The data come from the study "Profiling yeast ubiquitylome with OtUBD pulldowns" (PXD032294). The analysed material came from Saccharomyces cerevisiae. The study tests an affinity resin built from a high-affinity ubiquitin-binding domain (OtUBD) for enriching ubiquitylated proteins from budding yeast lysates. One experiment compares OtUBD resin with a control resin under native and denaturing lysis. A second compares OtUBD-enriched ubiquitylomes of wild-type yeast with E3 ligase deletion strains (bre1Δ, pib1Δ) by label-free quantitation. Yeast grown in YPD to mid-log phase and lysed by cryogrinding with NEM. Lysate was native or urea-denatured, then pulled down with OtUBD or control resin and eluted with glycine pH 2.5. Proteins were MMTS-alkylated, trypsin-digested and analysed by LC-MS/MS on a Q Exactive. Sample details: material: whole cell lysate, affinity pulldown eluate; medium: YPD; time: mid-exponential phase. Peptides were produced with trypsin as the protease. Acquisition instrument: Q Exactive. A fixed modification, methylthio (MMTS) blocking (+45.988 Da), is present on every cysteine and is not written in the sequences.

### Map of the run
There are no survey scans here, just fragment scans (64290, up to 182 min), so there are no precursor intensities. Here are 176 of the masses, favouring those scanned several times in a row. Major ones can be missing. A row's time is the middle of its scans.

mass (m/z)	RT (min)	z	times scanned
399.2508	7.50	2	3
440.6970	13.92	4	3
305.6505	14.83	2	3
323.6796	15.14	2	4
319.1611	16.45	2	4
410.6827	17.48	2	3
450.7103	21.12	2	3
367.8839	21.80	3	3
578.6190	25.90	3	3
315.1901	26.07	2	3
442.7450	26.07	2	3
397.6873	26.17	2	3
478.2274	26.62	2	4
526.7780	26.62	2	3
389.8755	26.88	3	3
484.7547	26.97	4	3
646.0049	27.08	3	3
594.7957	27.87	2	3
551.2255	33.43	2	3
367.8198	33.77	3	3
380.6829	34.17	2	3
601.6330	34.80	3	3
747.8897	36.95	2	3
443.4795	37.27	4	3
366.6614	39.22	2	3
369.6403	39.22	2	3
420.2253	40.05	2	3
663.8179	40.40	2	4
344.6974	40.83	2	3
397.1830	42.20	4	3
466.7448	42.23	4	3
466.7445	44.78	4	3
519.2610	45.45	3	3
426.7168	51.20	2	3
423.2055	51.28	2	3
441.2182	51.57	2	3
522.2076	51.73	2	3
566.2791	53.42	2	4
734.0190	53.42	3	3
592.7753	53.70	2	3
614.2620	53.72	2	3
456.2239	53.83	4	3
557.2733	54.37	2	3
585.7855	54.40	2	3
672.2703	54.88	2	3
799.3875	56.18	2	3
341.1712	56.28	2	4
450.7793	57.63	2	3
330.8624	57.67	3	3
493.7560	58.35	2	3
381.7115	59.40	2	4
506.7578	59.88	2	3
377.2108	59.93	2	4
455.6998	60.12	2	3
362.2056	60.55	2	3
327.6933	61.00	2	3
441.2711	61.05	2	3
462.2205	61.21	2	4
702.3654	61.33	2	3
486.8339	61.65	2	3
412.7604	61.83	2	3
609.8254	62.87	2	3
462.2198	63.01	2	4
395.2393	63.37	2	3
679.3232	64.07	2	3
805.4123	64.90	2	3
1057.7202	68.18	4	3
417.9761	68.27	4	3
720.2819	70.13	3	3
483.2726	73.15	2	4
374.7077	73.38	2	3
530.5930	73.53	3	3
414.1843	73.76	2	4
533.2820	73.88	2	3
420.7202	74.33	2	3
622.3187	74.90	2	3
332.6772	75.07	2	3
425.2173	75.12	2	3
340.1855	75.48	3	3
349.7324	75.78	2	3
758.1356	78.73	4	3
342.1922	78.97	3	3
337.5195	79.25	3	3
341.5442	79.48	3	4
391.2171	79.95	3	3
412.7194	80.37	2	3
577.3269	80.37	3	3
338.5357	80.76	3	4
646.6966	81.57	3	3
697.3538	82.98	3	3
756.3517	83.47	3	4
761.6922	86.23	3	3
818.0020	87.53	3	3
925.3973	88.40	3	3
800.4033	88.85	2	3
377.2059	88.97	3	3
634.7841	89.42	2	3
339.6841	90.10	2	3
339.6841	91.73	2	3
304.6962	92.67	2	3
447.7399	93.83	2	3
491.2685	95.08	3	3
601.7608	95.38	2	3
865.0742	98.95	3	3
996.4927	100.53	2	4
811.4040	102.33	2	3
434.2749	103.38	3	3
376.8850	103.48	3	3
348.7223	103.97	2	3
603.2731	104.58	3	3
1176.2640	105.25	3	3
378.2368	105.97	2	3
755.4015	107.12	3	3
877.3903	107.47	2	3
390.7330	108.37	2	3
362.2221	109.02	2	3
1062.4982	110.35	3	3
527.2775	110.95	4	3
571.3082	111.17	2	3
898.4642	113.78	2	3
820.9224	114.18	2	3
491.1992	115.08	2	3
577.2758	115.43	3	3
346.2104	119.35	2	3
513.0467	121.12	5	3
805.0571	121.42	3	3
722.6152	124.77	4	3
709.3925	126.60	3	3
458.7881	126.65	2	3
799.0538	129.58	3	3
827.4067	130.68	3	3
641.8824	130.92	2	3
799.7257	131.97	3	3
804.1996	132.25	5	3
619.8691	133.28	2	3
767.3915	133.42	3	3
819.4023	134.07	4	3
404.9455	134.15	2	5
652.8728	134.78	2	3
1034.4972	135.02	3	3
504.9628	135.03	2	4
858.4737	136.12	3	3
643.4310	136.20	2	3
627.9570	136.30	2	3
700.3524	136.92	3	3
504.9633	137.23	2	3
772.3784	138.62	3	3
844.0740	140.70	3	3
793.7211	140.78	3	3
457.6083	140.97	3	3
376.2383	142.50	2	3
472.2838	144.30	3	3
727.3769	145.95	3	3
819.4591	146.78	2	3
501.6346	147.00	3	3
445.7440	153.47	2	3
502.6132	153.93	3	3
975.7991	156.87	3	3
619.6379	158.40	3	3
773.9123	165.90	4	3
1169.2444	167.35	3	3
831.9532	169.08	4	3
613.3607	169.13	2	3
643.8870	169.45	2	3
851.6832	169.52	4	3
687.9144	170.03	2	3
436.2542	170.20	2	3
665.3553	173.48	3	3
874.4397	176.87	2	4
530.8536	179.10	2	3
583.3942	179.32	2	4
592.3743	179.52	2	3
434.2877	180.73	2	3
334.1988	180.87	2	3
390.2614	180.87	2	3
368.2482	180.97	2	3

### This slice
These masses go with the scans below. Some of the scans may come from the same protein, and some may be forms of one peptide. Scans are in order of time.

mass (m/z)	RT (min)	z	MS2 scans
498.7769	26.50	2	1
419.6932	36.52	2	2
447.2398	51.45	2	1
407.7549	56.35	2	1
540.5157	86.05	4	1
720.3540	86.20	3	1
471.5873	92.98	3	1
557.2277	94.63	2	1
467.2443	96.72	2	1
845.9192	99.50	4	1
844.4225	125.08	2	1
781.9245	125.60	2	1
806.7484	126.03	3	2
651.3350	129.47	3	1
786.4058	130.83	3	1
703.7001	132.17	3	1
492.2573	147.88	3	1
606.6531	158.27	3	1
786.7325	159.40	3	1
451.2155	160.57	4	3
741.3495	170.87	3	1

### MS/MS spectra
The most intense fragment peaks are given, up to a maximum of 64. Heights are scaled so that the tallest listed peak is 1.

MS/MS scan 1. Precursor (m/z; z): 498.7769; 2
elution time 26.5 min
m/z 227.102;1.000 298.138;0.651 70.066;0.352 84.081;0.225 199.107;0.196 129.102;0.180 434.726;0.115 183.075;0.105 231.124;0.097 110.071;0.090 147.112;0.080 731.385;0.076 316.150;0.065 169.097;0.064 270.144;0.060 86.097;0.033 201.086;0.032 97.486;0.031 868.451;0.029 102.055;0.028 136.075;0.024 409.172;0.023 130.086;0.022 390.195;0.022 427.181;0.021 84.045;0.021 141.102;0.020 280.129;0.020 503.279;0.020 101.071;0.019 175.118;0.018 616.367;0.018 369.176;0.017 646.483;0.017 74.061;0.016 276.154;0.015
Peptide call: KHDLINEK (strong, 90%)
Protein: Serine/threonine-protein phosphatase 2B catalytic subunit A2 (CMP2, P14747)
Fragment assignments: Imm-E-H2O = 84.045 | Imm-K-NH3 = 84.081 | Imm-L/I = 86.097 | Imm-E = 102.055 | Imm-H = 110.071 | y1-H2O = 129.102 | y1-NH3 = 130.086 | y1 = 147.112 | y2 = 276.154 | y3 = 390.195 | y7^2+ = 434.726 | y4 = 503.279 | y5 = 616.367 | y6 = 731.385 | y7 = 868.451

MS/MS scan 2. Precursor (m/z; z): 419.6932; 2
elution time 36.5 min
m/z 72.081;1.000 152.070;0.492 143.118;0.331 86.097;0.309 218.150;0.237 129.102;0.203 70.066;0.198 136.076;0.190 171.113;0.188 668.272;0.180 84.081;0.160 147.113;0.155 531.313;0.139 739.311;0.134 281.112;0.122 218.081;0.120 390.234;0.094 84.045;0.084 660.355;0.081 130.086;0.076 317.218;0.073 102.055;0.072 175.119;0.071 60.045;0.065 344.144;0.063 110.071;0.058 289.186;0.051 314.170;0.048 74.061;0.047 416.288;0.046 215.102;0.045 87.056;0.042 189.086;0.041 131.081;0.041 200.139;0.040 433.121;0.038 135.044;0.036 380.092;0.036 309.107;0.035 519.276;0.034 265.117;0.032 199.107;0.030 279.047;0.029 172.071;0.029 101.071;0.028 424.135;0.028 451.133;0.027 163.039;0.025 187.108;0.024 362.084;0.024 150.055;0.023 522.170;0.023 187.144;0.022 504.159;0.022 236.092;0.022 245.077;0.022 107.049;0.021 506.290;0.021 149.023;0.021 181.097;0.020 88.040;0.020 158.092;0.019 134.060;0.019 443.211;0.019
Peptide call: VACETAAK (very strong, 99%)
Protein: S-adenosylmethionine synthase 2 (SAM2, P19358) (or a close relative)
Fragment assignments: Imm-V = 72.081 | Imm-T = 74.061 | Imm-E-H2O = 84.045 | Imm-K-NH3 = 84.081 | Imm-E = 102.055 | y1-H2O = 129.102 | y1-NH3 = 130.086 | a2 = 143.118 | y1 = 147.113 | b2 = 171.113 | y4-NH3^2+ = 187.108 | y2-H2O = 200.139 | y2 = 218.150 | int. CE = 279.047 | y3 = 289.186 | int. CET-H2O = 362.084 | int. CET = 380.092 | y4 = 390.234 | int. ACET = 451.133 | y5 = 519.276 | y6 = 668.272 | y7 = 739.311

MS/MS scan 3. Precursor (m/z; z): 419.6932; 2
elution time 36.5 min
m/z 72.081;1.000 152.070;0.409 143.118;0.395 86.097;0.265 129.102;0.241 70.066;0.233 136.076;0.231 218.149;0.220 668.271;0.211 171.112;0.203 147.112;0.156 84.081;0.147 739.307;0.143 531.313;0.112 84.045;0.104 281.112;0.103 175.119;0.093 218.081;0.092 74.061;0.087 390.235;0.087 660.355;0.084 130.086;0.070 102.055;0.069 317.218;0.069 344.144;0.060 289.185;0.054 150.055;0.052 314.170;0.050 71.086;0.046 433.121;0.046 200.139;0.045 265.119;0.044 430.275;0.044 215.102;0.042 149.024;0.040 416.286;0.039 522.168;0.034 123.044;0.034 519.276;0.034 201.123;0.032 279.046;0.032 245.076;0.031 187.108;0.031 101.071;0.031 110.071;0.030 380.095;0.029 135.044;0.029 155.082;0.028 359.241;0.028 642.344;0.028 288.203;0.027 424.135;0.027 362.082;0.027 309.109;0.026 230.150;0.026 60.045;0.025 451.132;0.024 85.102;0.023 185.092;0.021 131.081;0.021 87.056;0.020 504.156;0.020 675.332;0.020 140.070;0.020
The same precursor as scan 2 and at about the same time. Shared peaks include that scan's b2, y1, y2, y3, y4, y5, y6 and y7.
Peptide call: VACETAAK (very strong, 99%)
Protein: S-adenosylmethionine synthase 2 (SAM2, P19358) (or a close relative)
Fragment assignments: Imm-V = 72.081 | Imm-T = 74.061 | Imm-E-H2O = 84.045 | Imm-K-NH3 = 84.081 | Imm-E = 102.055 | y1-H2O = 129.102 | y1-NH3 = 130.086 | a2 = 143.118 | y1 = 147.112 | b2 = 171.112 | y4-NH3^2+ = 187.108 | y2-H2O = 200.139 | y2-NH3 = 201.123 | y2 = 218.149 | int. CE = 279.046 | y3 = 289.185 | int. CET-H2O = 362.082 | int. CET = 380.095 | y4 = 390.235 | int. ACET = 451.132 | y5 = 519.276 | y6 = 668.271 | y7 = 739.307

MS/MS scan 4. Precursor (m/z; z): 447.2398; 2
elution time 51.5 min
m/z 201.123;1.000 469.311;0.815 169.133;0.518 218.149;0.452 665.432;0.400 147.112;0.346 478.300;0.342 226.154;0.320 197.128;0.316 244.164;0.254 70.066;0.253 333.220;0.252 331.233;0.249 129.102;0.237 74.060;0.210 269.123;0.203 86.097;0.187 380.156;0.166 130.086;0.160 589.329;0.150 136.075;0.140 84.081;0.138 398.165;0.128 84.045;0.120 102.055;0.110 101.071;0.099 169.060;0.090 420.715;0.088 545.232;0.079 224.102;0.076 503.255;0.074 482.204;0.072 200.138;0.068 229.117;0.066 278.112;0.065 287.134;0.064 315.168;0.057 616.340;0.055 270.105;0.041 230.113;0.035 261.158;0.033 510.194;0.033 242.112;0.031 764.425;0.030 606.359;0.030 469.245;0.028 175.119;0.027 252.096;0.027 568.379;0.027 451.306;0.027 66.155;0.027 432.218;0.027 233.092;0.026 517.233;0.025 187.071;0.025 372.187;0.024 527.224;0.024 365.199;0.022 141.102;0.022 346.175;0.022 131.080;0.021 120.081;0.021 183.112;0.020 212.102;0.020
Peptide call: EGTQFLAK (very strong, 99%)
Protein: Protein transport protein SSS1 (SSS1, P35179)
Fragment assignments: Imm-T = 74.060 | Imm-E-H2O = 84.045 | Imm-K-NH3 = 84.081 | Imm-L/I = 86.097 | Imm-Q = 101.071 | a1 = 102.055 | Imm-F = 120.081 | y1-H2O = 129.102 | y1-NH3 = 130.086 | y1 = 147.112 | b2-H2O = 169.060 | b2 = 187.071 | y2-H2O = 200.138 | y2-NH3 = 201.123 | y2 = 218.149 | int. GTQ-H2O = 269.123 | b3-H2O = 270.105 | int. GTQ = 287.134 | y3 = 331.233 | b4-H2O = 398.165 | y4 = 478.300 | b5-H2O = 545.232 | y5-NH3 = 589.329 | y5 = 606.359 | y7 = 764.425

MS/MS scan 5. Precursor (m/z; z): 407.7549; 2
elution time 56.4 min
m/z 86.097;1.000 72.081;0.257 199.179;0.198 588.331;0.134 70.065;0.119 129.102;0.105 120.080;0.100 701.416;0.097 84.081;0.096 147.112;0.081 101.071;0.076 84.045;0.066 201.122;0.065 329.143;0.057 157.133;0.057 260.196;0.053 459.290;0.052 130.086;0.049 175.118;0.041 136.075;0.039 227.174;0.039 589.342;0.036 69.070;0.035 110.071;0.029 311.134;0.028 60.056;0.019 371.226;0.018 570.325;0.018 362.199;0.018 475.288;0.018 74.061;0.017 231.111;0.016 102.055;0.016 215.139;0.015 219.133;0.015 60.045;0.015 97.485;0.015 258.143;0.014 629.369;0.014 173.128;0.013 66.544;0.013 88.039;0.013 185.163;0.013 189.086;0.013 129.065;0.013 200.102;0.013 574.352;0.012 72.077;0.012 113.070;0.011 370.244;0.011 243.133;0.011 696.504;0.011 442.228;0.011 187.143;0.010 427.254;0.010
Peptide call: ILEAQLK (very strong, 99%)
Protein: Clathrin coat assembly protein AP180A (YAP1801, P38856)
Fragment assignments: Imm-E-H2O = 84.045 | Imm-K-NH3 = 84.081 | Imm-L/I = 86.097 | Imm-Q = 101.071 | Imm-E = 102.055 | y1-H2O = 129.102 | y1-NH3 = 130.086 | y1 = 147.112 | a2 = 199.179 | int. AQ = 200.102 | int. LE-CO = 215.139 | b2 = 227.174 | int. LE = 243.133 | y2 = 260.196 | int. EAQ-H2O = 311.134 | int. EAQ = 329.143 | y3-H2O = 370.244 | y3-NH3 = 371.226 | b4 = 427.254 | int. LEAQ = 442.228 | y4 = 459.290 | y5-H2O = 570.325 | y5 = 588.331 | y6 = 701.416

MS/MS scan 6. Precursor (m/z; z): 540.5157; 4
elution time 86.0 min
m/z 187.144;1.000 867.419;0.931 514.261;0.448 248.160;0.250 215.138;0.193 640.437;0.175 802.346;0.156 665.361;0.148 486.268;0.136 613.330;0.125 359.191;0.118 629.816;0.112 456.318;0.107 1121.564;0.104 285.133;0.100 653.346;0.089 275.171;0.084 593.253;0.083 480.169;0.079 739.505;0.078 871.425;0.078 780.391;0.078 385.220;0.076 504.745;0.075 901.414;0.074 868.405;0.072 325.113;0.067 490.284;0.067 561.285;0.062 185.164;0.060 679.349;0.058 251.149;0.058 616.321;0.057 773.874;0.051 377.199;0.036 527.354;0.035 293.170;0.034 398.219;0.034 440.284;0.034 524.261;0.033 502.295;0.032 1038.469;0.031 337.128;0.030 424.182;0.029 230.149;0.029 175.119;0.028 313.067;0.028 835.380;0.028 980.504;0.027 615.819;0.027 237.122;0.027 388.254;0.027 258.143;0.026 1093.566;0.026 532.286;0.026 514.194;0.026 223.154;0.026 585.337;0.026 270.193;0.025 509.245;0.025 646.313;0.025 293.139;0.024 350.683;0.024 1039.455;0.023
Peptide call: LRDEVSGNHLHVCYIETK (very strong, 99%)
Protein: Transposon Ty1-PR2 Gag-Pol polyprotein (TY1B-PR2, P0C2J0) (or a close relative)
Fragment assignments: y2-H2O = 230.149 | y2 = 248.160 | b2 = 270.193 | b6^2+ = 350.683 | y3-H2O = 359.191 | y3 = 377.199 | b3 = 385.220 | a4 = 486.268 | y4 = 490.284 | b9^2+ = 504.745 | b4 = 514.261 | b10^2+ = 561.285 | a5 = 585.337 | b5 = 613.330 | b11^2+ = 629.816 | y5 = 653.346 | b12^2+ = 679.349 | y6 = 802.346 | b14^2+ = 835.380 | b8 = 871.425 | y7 = 901.414 | y8 = 1038.469 | a10 = 1093.566 | b10 = 1121.564

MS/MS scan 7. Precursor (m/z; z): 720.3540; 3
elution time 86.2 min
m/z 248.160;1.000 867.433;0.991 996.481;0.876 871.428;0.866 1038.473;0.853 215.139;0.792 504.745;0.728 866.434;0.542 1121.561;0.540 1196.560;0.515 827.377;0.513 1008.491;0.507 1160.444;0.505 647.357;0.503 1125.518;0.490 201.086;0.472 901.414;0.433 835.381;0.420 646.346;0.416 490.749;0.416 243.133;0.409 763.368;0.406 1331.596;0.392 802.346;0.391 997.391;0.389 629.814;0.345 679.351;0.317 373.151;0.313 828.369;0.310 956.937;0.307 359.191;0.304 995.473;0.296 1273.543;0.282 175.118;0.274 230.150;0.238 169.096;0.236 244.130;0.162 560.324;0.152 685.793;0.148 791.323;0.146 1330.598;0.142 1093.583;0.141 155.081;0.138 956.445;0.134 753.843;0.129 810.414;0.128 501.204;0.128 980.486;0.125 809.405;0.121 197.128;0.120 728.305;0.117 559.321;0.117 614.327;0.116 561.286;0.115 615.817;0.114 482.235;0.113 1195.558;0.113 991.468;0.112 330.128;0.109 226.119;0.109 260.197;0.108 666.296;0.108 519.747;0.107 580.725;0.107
The same neutral mass as scan 6, at another charge and at about the same time. The peaks in common include scan 6's b10^2+, b11^2+, b12^2+, b14^2+, y2, y6, y7 and y8.
Peptide call: LRDEVSGNHLHVCYIETK (strong, 90%)
Protein: Transposon Ty1-PR2 Gag-Pol polyprotein (TY1B-PR2, P0C2J0) (or a close relative)
Fragment assignments: int. VSG-H2O = 226.119 | y2-H2O = 230.150 | int. VSG = 244.130 | y2 = 248.160 | y3-H2O = 359.191 | b9^2+ = 504.745 | y8^2+ = 519.747 | b10^2+ = 561.286 | b11^2+ = 629.814 | b12^2+ = 679.351 | b13^2+ = 753.843 | y6 = 802.346 | b14^2+ = 835.381 | b8 = 871.428 | y7 = 901.414 | b16^2+ = 956.445 | a9 = 980.486 | b9-NH3 = 991.468 | b9 = 1008.491 | y8 = 1038.473 | b10 = 1121.561

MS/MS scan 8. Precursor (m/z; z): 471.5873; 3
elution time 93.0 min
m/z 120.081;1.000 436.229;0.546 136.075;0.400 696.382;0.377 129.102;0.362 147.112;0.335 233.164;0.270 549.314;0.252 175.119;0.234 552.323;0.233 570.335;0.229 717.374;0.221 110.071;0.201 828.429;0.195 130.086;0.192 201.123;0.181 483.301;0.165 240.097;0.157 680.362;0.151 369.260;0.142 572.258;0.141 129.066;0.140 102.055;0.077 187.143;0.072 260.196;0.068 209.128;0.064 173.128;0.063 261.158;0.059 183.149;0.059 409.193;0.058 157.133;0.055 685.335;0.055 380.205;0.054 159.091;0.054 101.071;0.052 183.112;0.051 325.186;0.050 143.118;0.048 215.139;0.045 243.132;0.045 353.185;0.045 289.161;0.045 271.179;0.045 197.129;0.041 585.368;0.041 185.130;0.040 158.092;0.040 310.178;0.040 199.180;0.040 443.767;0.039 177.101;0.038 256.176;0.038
Peptide call: RVINSM[+15.9949]FIFNR (very strong, 99%)
Protein: Transposon Ty1-PR2 Gag-Pol polyprotein (TY1B-PR2, P0C2J0) (or a close relative)
Fragment assignments: b2-NH3^2+ = 120.081 | y1-NH3 = 158.092 | y1 = 175.119 | int. FI-CO = 233.164 | b2 = 256.176 | int. FI = 261.158 | y2 = 289.161 | b3 = 369.260 | y3 = 436.229 | b4 = 483.301 | y4 = 549.314 | b5-H2O = 552.323 | b5 = 570.335 | y5 = 696.382 | b6 = 717.374

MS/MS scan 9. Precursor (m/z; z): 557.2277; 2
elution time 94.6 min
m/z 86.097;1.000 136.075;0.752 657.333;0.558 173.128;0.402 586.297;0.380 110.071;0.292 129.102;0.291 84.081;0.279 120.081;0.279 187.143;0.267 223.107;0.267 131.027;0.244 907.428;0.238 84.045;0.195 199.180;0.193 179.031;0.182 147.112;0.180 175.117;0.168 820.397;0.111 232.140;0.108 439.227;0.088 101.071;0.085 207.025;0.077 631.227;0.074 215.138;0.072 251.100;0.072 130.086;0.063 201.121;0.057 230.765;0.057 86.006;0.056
Peptide call: GCSYAFTYR (very strong, 99%)
Protein: Serine/threonine-protein phosphatase 2B catalytic subunit A2 (CMP2, P14747)
Fragment assignments: Imm-F = 120.081 | Imm-Y = 136.075 | y1 = 175.117 | a2 = 179.031 | b2 = 207.025 | y3 = 439.227 | y4 = 586.297 | y5 = 657.333 | y6 = 820.397 | y7 = 907.428

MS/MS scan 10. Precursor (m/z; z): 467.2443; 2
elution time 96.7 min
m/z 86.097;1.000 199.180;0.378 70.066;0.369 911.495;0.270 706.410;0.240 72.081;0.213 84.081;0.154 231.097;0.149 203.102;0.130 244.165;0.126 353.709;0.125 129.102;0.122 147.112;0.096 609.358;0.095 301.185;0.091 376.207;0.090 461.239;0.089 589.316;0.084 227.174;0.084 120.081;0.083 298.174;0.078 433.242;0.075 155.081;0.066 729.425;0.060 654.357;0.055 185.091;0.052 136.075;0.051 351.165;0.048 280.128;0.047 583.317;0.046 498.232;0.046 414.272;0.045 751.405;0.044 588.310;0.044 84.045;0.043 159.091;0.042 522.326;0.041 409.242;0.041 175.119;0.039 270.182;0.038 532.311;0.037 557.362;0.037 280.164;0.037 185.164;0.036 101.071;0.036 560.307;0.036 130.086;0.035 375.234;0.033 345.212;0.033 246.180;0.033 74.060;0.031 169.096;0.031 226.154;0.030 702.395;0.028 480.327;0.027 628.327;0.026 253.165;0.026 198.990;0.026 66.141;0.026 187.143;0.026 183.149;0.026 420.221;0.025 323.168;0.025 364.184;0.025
Peptide call: unassigned

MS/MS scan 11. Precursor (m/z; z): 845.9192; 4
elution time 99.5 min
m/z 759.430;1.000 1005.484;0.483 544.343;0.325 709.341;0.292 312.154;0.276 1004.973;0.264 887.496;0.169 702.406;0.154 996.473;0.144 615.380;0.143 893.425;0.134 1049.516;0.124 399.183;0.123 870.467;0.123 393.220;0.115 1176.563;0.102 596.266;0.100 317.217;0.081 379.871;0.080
Peptide call: SLEEHLIEDDKTHNTFVPVDSSQGSAGAVVAK (strong, 90%)
Protein: Clathrin coat assembly protein AP180A (YAP1801, P38856)
Fragment assignments: b3-H2O = 312.154 | y3 = 317.217 | int. PVDS = 399.183 | y6 = 544.343 | b5 = 596.266 | y7 = 615.380 | y8 = 702.406 | b6 = 709.341 | y9 = 759.430 | y10-NH3 = 870.467 | y10 = 887.496 | b17-NH3^2+ = 996.473 | b17^2+ = 1004.973 | y13 = 1176.563

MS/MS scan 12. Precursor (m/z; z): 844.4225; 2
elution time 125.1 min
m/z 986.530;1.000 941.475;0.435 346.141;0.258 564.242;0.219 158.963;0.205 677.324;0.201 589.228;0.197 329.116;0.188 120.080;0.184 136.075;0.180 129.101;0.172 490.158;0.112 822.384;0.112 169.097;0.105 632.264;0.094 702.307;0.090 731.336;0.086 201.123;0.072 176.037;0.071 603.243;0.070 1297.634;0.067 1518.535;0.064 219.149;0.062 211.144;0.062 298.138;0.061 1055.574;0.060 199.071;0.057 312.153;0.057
Peptide call: KSTDNSHLKLEEMR (weak, 60%) or something else (weak, 40%)
Protein: Epsin-4 (ENT4, Q07872), if the peptide is right
Fragment assignments: y4 = 564.242 | y5 = 677.324 | y8 = 1055.574

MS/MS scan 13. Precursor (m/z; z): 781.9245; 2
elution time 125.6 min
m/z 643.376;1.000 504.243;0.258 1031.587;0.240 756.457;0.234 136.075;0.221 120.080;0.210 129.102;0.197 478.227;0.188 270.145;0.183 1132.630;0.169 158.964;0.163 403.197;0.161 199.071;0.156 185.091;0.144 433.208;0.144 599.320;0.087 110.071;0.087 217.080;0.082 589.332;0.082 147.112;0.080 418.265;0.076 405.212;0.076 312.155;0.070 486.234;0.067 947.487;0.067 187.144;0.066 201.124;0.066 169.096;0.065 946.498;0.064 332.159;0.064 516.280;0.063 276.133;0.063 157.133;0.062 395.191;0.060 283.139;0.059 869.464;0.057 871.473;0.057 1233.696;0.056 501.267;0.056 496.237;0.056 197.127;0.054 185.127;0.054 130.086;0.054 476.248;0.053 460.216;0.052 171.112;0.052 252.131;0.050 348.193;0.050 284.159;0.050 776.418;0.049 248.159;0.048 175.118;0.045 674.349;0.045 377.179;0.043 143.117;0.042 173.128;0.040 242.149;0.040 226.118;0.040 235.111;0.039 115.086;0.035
Peptide call: ESLTTFQIPQGLTK (very strong, 99%)
Protein: pH-response regulator protein palA/RIM20 (RIM20, Q12033)
Fragment assignments: Imm-F = 120.080 | y1-H2O = 129.102 | y1-NH3 = 130.086 | y1 = 147.112 | b2-H2O = 199.071 | b2 = 217.080 | y2 = 248.159 | int. PQG = 283.139 | b3-H2O = 312.155 | int. TFQ = 377.179 | y4 = 418.265 | int. TTFQ = 478.227 | y6 = 643.376 | y7 = 756.457 | y9 = 1031.587 | y10 = 1132.630 | y11 = 1233.696

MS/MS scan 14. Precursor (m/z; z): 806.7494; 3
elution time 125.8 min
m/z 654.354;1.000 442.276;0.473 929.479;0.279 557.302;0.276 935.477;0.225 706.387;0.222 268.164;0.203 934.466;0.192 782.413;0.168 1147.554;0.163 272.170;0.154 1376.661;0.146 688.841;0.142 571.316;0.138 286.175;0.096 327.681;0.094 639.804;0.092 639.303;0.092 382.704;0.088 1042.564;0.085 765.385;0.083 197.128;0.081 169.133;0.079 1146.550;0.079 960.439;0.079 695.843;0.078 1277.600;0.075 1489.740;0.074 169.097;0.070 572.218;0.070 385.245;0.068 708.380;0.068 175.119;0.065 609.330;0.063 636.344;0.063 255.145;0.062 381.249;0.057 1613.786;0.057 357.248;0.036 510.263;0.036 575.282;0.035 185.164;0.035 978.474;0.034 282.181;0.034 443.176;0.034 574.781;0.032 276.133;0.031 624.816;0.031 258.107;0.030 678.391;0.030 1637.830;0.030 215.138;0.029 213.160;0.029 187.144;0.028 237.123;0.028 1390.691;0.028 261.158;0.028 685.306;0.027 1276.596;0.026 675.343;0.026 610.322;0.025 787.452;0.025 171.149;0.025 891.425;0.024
Peptide call: VPAITSHVPTDEELFQPN[+0.9840]GIPR (very strong, 99%)
Protein: Serine/threonine-protein phosphatase 2B catalytic subunit A2 (CMP2, P14747)
Fragment assignments: int. PA = 169.097 | a2 = 169.133 | y1 = 175.119 | int. IT-CO = 187.144 | b2 = 197.128 | int. IT = 215.138 | y2-NH3 = 255.145 | int. LF = 261.158 | b3 = 268.164 | y2 = 272.170 | int. FQ = 276.133 | int. PAI = 282.181 | int. AIT = 286.175 | y6^2+ = 327.681 | b4 = 381.249 | y4 = 442.276 | int. PTDE = 443.176 | y5 = 557.302 | int. PTDEE = 572.218 | y6 = 654.354 | a7 = 678.391 | int. PTDEEL = 685.306 | b13^2+ = 688.841 | b7 = 706.387 | y7-NH3 = 765.385 | y7 = 782.413 | y8 = 929.479 | y9 = 1042.564 | b13 = 1376.661 | b14 = 1489.740 | y14 = 1613.786

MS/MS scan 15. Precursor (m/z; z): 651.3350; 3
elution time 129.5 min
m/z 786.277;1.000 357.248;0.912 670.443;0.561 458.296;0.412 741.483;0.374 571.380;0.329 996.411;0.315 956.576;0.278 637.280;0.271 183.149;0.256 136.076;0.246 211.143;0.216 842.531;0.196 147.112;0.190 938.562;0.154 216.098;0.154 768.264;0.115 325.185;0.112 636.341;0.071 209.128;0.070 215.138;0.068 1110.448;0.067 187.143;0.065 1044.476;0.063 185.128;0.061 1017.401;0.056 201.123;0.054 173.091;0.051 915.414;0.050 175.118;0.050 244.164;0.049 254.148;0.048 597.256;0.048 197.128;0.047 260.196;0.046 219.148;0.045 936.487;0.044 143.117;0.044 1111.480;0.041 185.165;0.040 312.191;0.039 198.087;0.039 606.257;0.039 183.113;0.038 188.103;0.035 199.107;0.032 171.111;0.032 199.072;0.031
Peptide call: KYETDCPLNTAVITPLK (very strong, 99%)
Protein: Eukaryotic translation initiation factor 3 subunit I (TIF34, P40217)
Fragment assignments: Imm-Y = 136.076 | int. AV-CO = 143.117 | y1 = 147.112 | int. AV = 171.111 | int. TA = 173.091 | int. PL-CO = 183.149 | int. IT-CO = 187.143 | int. NT-CO = 188.103 | int. IT-H2O = 197.128 | int. NT-H2O = 198.087 | int. TP = 199.107 | int. PL = 211.143 | int. IT = 215.138 | int. NT = 216.098 | y2 = 260.196 | int. ITP = 312.191 | int. PLN = 325.185 | y3 = 357.248 | y4 = 458.296 | y5 = 571.380 | b10-H2O^2+ = 597.256 | b10^2+ = 606.257 | b5 = 637.280 | y6 = 670.443 | y7 = 741.483 | b6-H2O = 768.264 | b6 = 786.277 | y8 = 842.531 | y9-H2O = 938.562 | y9 = 956.576 | b8 = 996.411 | b9 = 1110.448

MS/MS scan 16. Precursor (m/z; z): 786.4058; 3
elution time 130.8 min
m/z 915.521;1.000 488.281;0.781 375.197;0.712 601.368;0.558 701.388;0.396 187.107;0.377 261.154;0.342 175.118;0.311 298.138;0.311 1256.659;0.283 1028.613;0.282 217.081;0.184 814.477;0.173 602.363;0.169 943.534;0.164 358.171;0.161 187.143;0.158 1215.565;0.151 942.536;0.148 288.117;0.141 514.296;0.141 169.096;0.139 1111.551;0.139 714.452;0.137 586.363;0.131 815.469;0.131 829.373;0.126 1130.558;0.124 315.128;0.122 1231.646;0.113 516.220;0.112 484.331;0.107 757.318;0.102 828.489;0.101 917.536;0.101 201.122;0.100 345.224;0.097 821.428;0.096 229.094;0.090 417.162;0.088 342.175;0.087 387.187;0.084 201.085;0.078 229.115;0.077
Peptide call: VSEAELSHYQASLNNLLINNK (very strong, 99%)
Protein: pH-response regulator protein palA/RIM20 (RIM20, Q12033)
Fragment assignments: b2-H2O = 169.096 | b2 = 187.107 | int. EA = 201.085 | int. LS = 201.122 | int. SE = 217.081 | int. NN = 229.094 | y2 = 261.154 | int. SEA = 288.117 | b3-H2O = 298.138 | int. LNN = 342.175 | y3-NH3 = 358.171 | y3 = 375.197 | b4 = 387.187 | int. SEAE = 417.162 | y4 = 488.281 | b5 = 516.220 | y5 = 601.368 | y6 = 714.452 | y14^2+ = 821.428 | y7 = 828.489 | y8 = 942.536 | y8 isotope = 943.534 | b11 = 1215.565

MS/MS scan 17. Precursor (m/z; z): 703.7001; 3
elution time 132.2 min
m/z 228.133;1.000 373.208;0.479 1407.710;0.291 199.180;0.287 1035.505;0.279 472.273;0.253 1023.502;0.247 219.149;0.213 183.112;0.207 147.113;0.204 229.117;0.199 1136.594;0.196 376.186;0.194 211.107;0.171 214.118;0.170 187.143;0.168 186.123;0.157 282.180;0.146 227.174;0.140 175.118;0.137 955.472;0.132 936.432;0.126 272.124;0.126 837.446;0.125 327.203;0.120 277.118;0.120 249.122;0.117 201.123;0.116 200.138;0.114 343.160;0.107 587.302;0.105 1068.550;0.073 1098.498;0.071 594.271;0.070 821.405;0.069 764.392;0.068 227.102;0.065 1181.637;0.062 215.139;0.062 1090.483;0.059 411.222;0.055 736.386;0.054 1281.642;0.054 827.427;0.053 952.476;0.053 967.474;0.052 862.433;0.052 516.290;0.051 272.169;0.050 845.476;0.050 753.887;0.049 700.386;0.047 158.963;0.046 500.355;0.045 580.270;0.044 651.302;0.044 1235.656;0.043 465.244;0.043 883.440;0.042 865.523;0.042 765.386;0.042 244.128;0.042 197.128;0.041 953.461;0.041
Peptide call: INVEFVN[+0.9840]GVIADHIDVPEK (strong, 95%)
Protein: Vacuolar protein sorting-associated protein IST1 (IST1, P53843)
Fragment assignments: y1 = 147.113 | int. NV-CO = 186.123 | int. VP = 197.128 | a2 = 200.138 | int. VE-CO = 201.123 | b2-NH3 = 211.107 | int. NV = 214.118 | int. PE = 227.102 | b2 = 228.133 | int. VE = 229.117 | int. EF-CO = 249.122 | int. VN[+0.9840]G = 272.124 | int. EF = 277.118 | b3 = 327.203 | int. NVE = 343.160 | y3 = 373.208 | int. VEF = 376.186 | int. HIDV = 465.244 | y4 = 472.273 | y5 = 587.302 | y6 = 700.386 | y14^2+ = 753.887 | y15^2+ = 827.427 | y7 = 837.446 | y16-NH3^2+ = 883.440 | y8 = 952.476 | y9 = 1023.502 | y10 = 1136.594 | y11 = 1235.656 | y13 = 1407.710

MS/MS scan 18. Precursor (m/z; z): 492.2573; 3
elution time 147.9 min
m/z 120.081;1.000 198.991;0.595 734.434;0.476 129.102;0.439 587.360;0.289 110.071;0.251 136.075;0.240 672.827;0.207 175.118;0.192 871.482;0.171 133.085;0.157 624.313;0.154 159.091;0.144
Peptide call: LNFNDHFWLLR (very strong, 99%)
Protein: Serine/threonine-protein phosphatase 2B catalytic subunit A2 (CMP2, P14747)
Fragment assignments: Imm-H = 110.071 | Imm-F = 120.081 | Imm-W = 159.091 | y1 = 175.118 | y4 = 587.360 | y9^2+ = 624.313 | y10-NH3^2+ = 672.827 | y5 = 734.434 | y6 = 871.482

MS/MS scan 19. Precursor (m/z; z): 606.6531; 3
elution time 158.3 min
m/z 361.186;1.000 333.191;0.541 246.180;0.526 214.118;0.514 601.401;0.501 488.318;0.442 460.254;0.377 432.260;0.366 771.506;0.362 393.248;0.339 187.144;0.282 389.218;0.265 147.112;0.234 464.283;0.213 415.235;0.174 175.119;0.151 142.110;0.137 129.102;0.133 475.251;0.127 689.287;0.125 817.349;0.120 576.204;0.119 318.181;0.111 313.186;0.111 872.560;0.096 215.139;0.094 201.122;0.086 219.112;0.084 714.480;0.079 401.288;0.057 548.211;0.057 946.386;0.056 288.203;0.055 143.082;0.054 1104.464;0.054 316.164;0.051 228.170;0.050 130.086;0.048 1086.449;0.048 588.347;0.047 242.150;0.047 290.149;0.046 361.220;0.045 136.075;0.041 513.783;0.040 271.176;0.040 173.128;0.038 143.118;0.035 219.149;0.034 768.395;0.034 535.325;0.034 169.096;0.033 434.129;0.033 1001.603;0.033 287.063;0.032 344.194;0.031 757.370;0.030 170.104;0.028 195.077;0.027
Peptide call: AACHFLQETGLLSIIR (very strong, 99%)
Protein: Serine/threonine-protein phosphatase 2B catalytic subunit A2 (CMP2, P14747)
Fragment assignments: b2 = 143.082 | y1 = 175.119 | y2-NH3 = 271.176 | y2 = 288.203 | int. FLQ = 389.218 | y3 = 401.288 | int. CHF = 434.129 | y4 = 488.318 | a5 = 548.211 | b5 = 576.204 | y5 = 601.401 | b6 = 689.287 | y6 = 714.480 | b14-NH3^2+ = 757.370 | y7 = 771.506 | b7 = 817.349 | y8 = 872.560 | b8 = 946.386 | y9 = 1001.603 | b10-H2O = 1086.449 | b10 = 1104.464

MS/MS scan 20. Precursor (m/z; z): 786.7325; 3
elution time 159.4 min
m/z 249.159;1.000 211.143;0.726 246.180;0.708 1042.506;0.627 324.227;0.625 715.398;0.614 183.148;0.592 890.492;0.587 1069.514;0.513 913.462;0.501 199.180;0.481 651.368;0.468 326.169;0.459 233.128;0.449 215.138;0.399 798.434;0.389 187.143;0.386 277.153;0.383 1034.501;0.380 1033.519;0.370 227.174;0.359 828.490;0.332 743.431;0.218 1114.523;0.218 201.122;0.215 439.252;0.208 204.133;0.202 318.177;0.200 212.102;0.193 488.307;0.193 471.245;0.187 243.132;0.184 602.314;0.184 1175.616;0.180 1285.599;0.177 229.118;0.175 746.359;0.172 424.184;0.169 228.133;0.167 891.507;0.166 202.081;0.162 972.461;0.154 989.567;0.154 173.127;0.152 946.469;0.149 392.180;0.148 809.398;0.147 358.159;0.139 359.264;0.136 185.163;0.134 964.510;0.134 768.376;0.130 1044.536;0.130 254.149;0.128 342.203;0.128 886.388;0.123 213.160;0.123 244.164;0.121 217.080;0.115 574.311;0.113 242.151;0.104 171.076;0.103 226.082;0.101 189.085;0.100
Peptide call: YLDPILLGTSNEEDFYEIVK (very strong, 99%)
Protein: Clathrin coat assembly protein AP180A (YAP1801, P38856)
Fragment assignments: y2 = 246.180 | a2 = 249.159 | b2 = 277.153 | int. PIL = 324.227 | int. LDP = 326.169 | int. EIV = 342.203 | y3 = 359.264 | b3 = 392.180 | int. LDPI = 439.252 | y4 = 488.307 | b5 = 602.314 | y5 = 651.368 | b6 = 715.398 | y6 = 798.434 | b7 = 828.490 | y7 = 913.462 | y8 = 1042.506 | y10 = 1285.599

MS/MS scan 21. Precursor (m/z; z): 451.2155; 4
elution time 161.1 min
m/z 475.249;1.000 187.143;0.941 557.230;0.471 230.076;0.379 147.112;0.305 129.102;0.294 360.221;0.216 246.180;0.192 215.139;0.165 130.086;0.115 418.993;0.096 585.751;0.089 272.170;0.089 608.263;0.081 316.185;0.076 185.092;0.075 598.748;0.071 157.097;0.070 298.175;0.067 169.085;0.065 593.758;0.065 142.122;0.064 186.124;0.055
Peptide call: no reliable match

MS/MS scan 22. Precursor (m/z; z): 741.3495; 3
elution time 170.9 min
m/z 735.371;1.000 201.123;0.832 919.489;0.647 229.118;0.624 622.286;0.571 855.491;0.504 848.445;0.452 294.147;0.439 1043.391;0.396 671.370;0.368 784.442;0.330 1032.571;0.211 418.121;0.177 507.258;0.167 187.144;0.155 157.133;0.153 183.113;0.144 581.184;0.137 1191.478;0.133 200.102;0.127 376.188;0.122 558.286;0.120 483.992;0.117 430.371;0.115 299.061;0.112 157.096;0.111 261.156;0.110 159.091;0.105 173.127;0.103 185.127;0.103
Peptide call: VEFSPCGNYFLAILDNVM[+15.9949]K (very strong, 99%)
Protein: Eukaryotic translation initiation factor 3 subunit I (TIF34, P40217)
Fragment assignments: int. LA-CO = 157.133 | int. LA = 185.127 | a2 = 201.123 | b2 = 229.118 | y2 = 294.147 | b3 = 376.188 | int. PCGN = 418.121 | y4 = 507.258 | y5-CH4SO = 558.286 | int. PCGNY = 581.184 | y5 = 622.286 | y6-CH4SO = 671.370 | y6 = 735.371 | y7 = 848.445 | y8-CH4SO = 855.491 | y8 = 919.489 | y9 = 1032.571 | b9 = 1043.391

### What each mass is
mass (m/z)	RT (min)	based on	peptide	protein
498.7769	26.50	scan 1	KHDLINEK	CMP2
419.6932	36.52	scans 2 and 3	VACETAAK	SAM2 (or a close relative)
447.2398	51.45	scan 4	EGTQFLAK	SSS1
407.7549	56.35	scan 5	ILEAQLK	YAP1801
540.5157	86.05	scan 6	LRDEVSGNHLHVCYIETK	TY1B-PR2 (or a close relative)
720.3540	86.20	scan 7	LRDEVSGNHLHVCYIETK	TY1B-PR2 (or a close relative)
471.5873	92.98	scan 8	RVINSM[+15.9949]FIFNR	TY1B-PR2 (or a close relative)
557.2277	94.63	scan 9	GCSYAFTYR	CMP2
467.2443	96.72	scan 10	unassigned	-
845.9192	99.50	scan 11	SLEEHLIEDDKTHNTFVPVDSSQGSAGAVVAK	YAP1801
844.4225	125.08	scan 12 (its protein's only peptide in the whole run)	KSTDNSHLKLEEMR (uncertain)	ENT4, if the peptide is right (rests on one peptide)
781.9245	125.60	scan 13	ESLTTFQIPQGLTK	RIM20
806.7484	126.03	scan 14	VPAITSHVPTDEELFQPN[+0.9840]GIPR	CMP2
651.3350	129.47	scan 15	KYETDCPLNTAVITPLK	TIF34
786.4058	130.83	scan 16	VSEAELSHYQASLNNLLINNK	RIM20
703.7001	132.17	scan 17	INVEFVN[+0.9840]GVIADHIDVPEK	IST1
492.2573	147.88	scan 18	LNFNDHFWLLR	CMP2
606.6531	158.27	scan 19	AACHFLQETGLLSIIR	CMP2
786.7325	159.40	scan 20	YLDPILLGTSNEEDFYEIVK	YAP1801
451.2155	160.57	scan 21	unassigned	-
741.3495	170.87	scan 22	VEFSPCGNYFLAILDNVM[+15.9949]K	TIF34

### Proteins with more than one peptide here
- Scans 1, 9, 14, 18 and 19: 5 peptides of Serine/threonine-protein phosphatase 2B catalytic subunit A2 (CMP2, P14747). These scans cover residues 75-96, 192-202, 333-357 and 564-571 of its 604 residues.
- Scans 5, 11 and 20: 3 peptides of Clathrin coat assembly protein AP180A (YAP1801, P38856). These scans cover residues 23-42, 264-295 and 311-317 of its 637 residues.
- Scans 6, 7 and 8: 2 peptides of Transposon Ty1-PR2 Gag-Pol polyprotein (TY1B-PR2, P0C2J0). These scans cover residues 1283-1293 and 1714-1731 of its 1756 residues. Each could also come from a close relative.
- Scans 13 and 16: 2 peptides of pH-response regulator protein palA/RIM20 (RIM20, Q12033). These scans cover residues 373-407 of its 661 residues.
- Scans 15 and 22: 2 peptides of Eukaryotic translation initiation factor 3 subunit I (TIF34, P40217). These scans cover residues 99-117 and 233-249 of its 347 residues.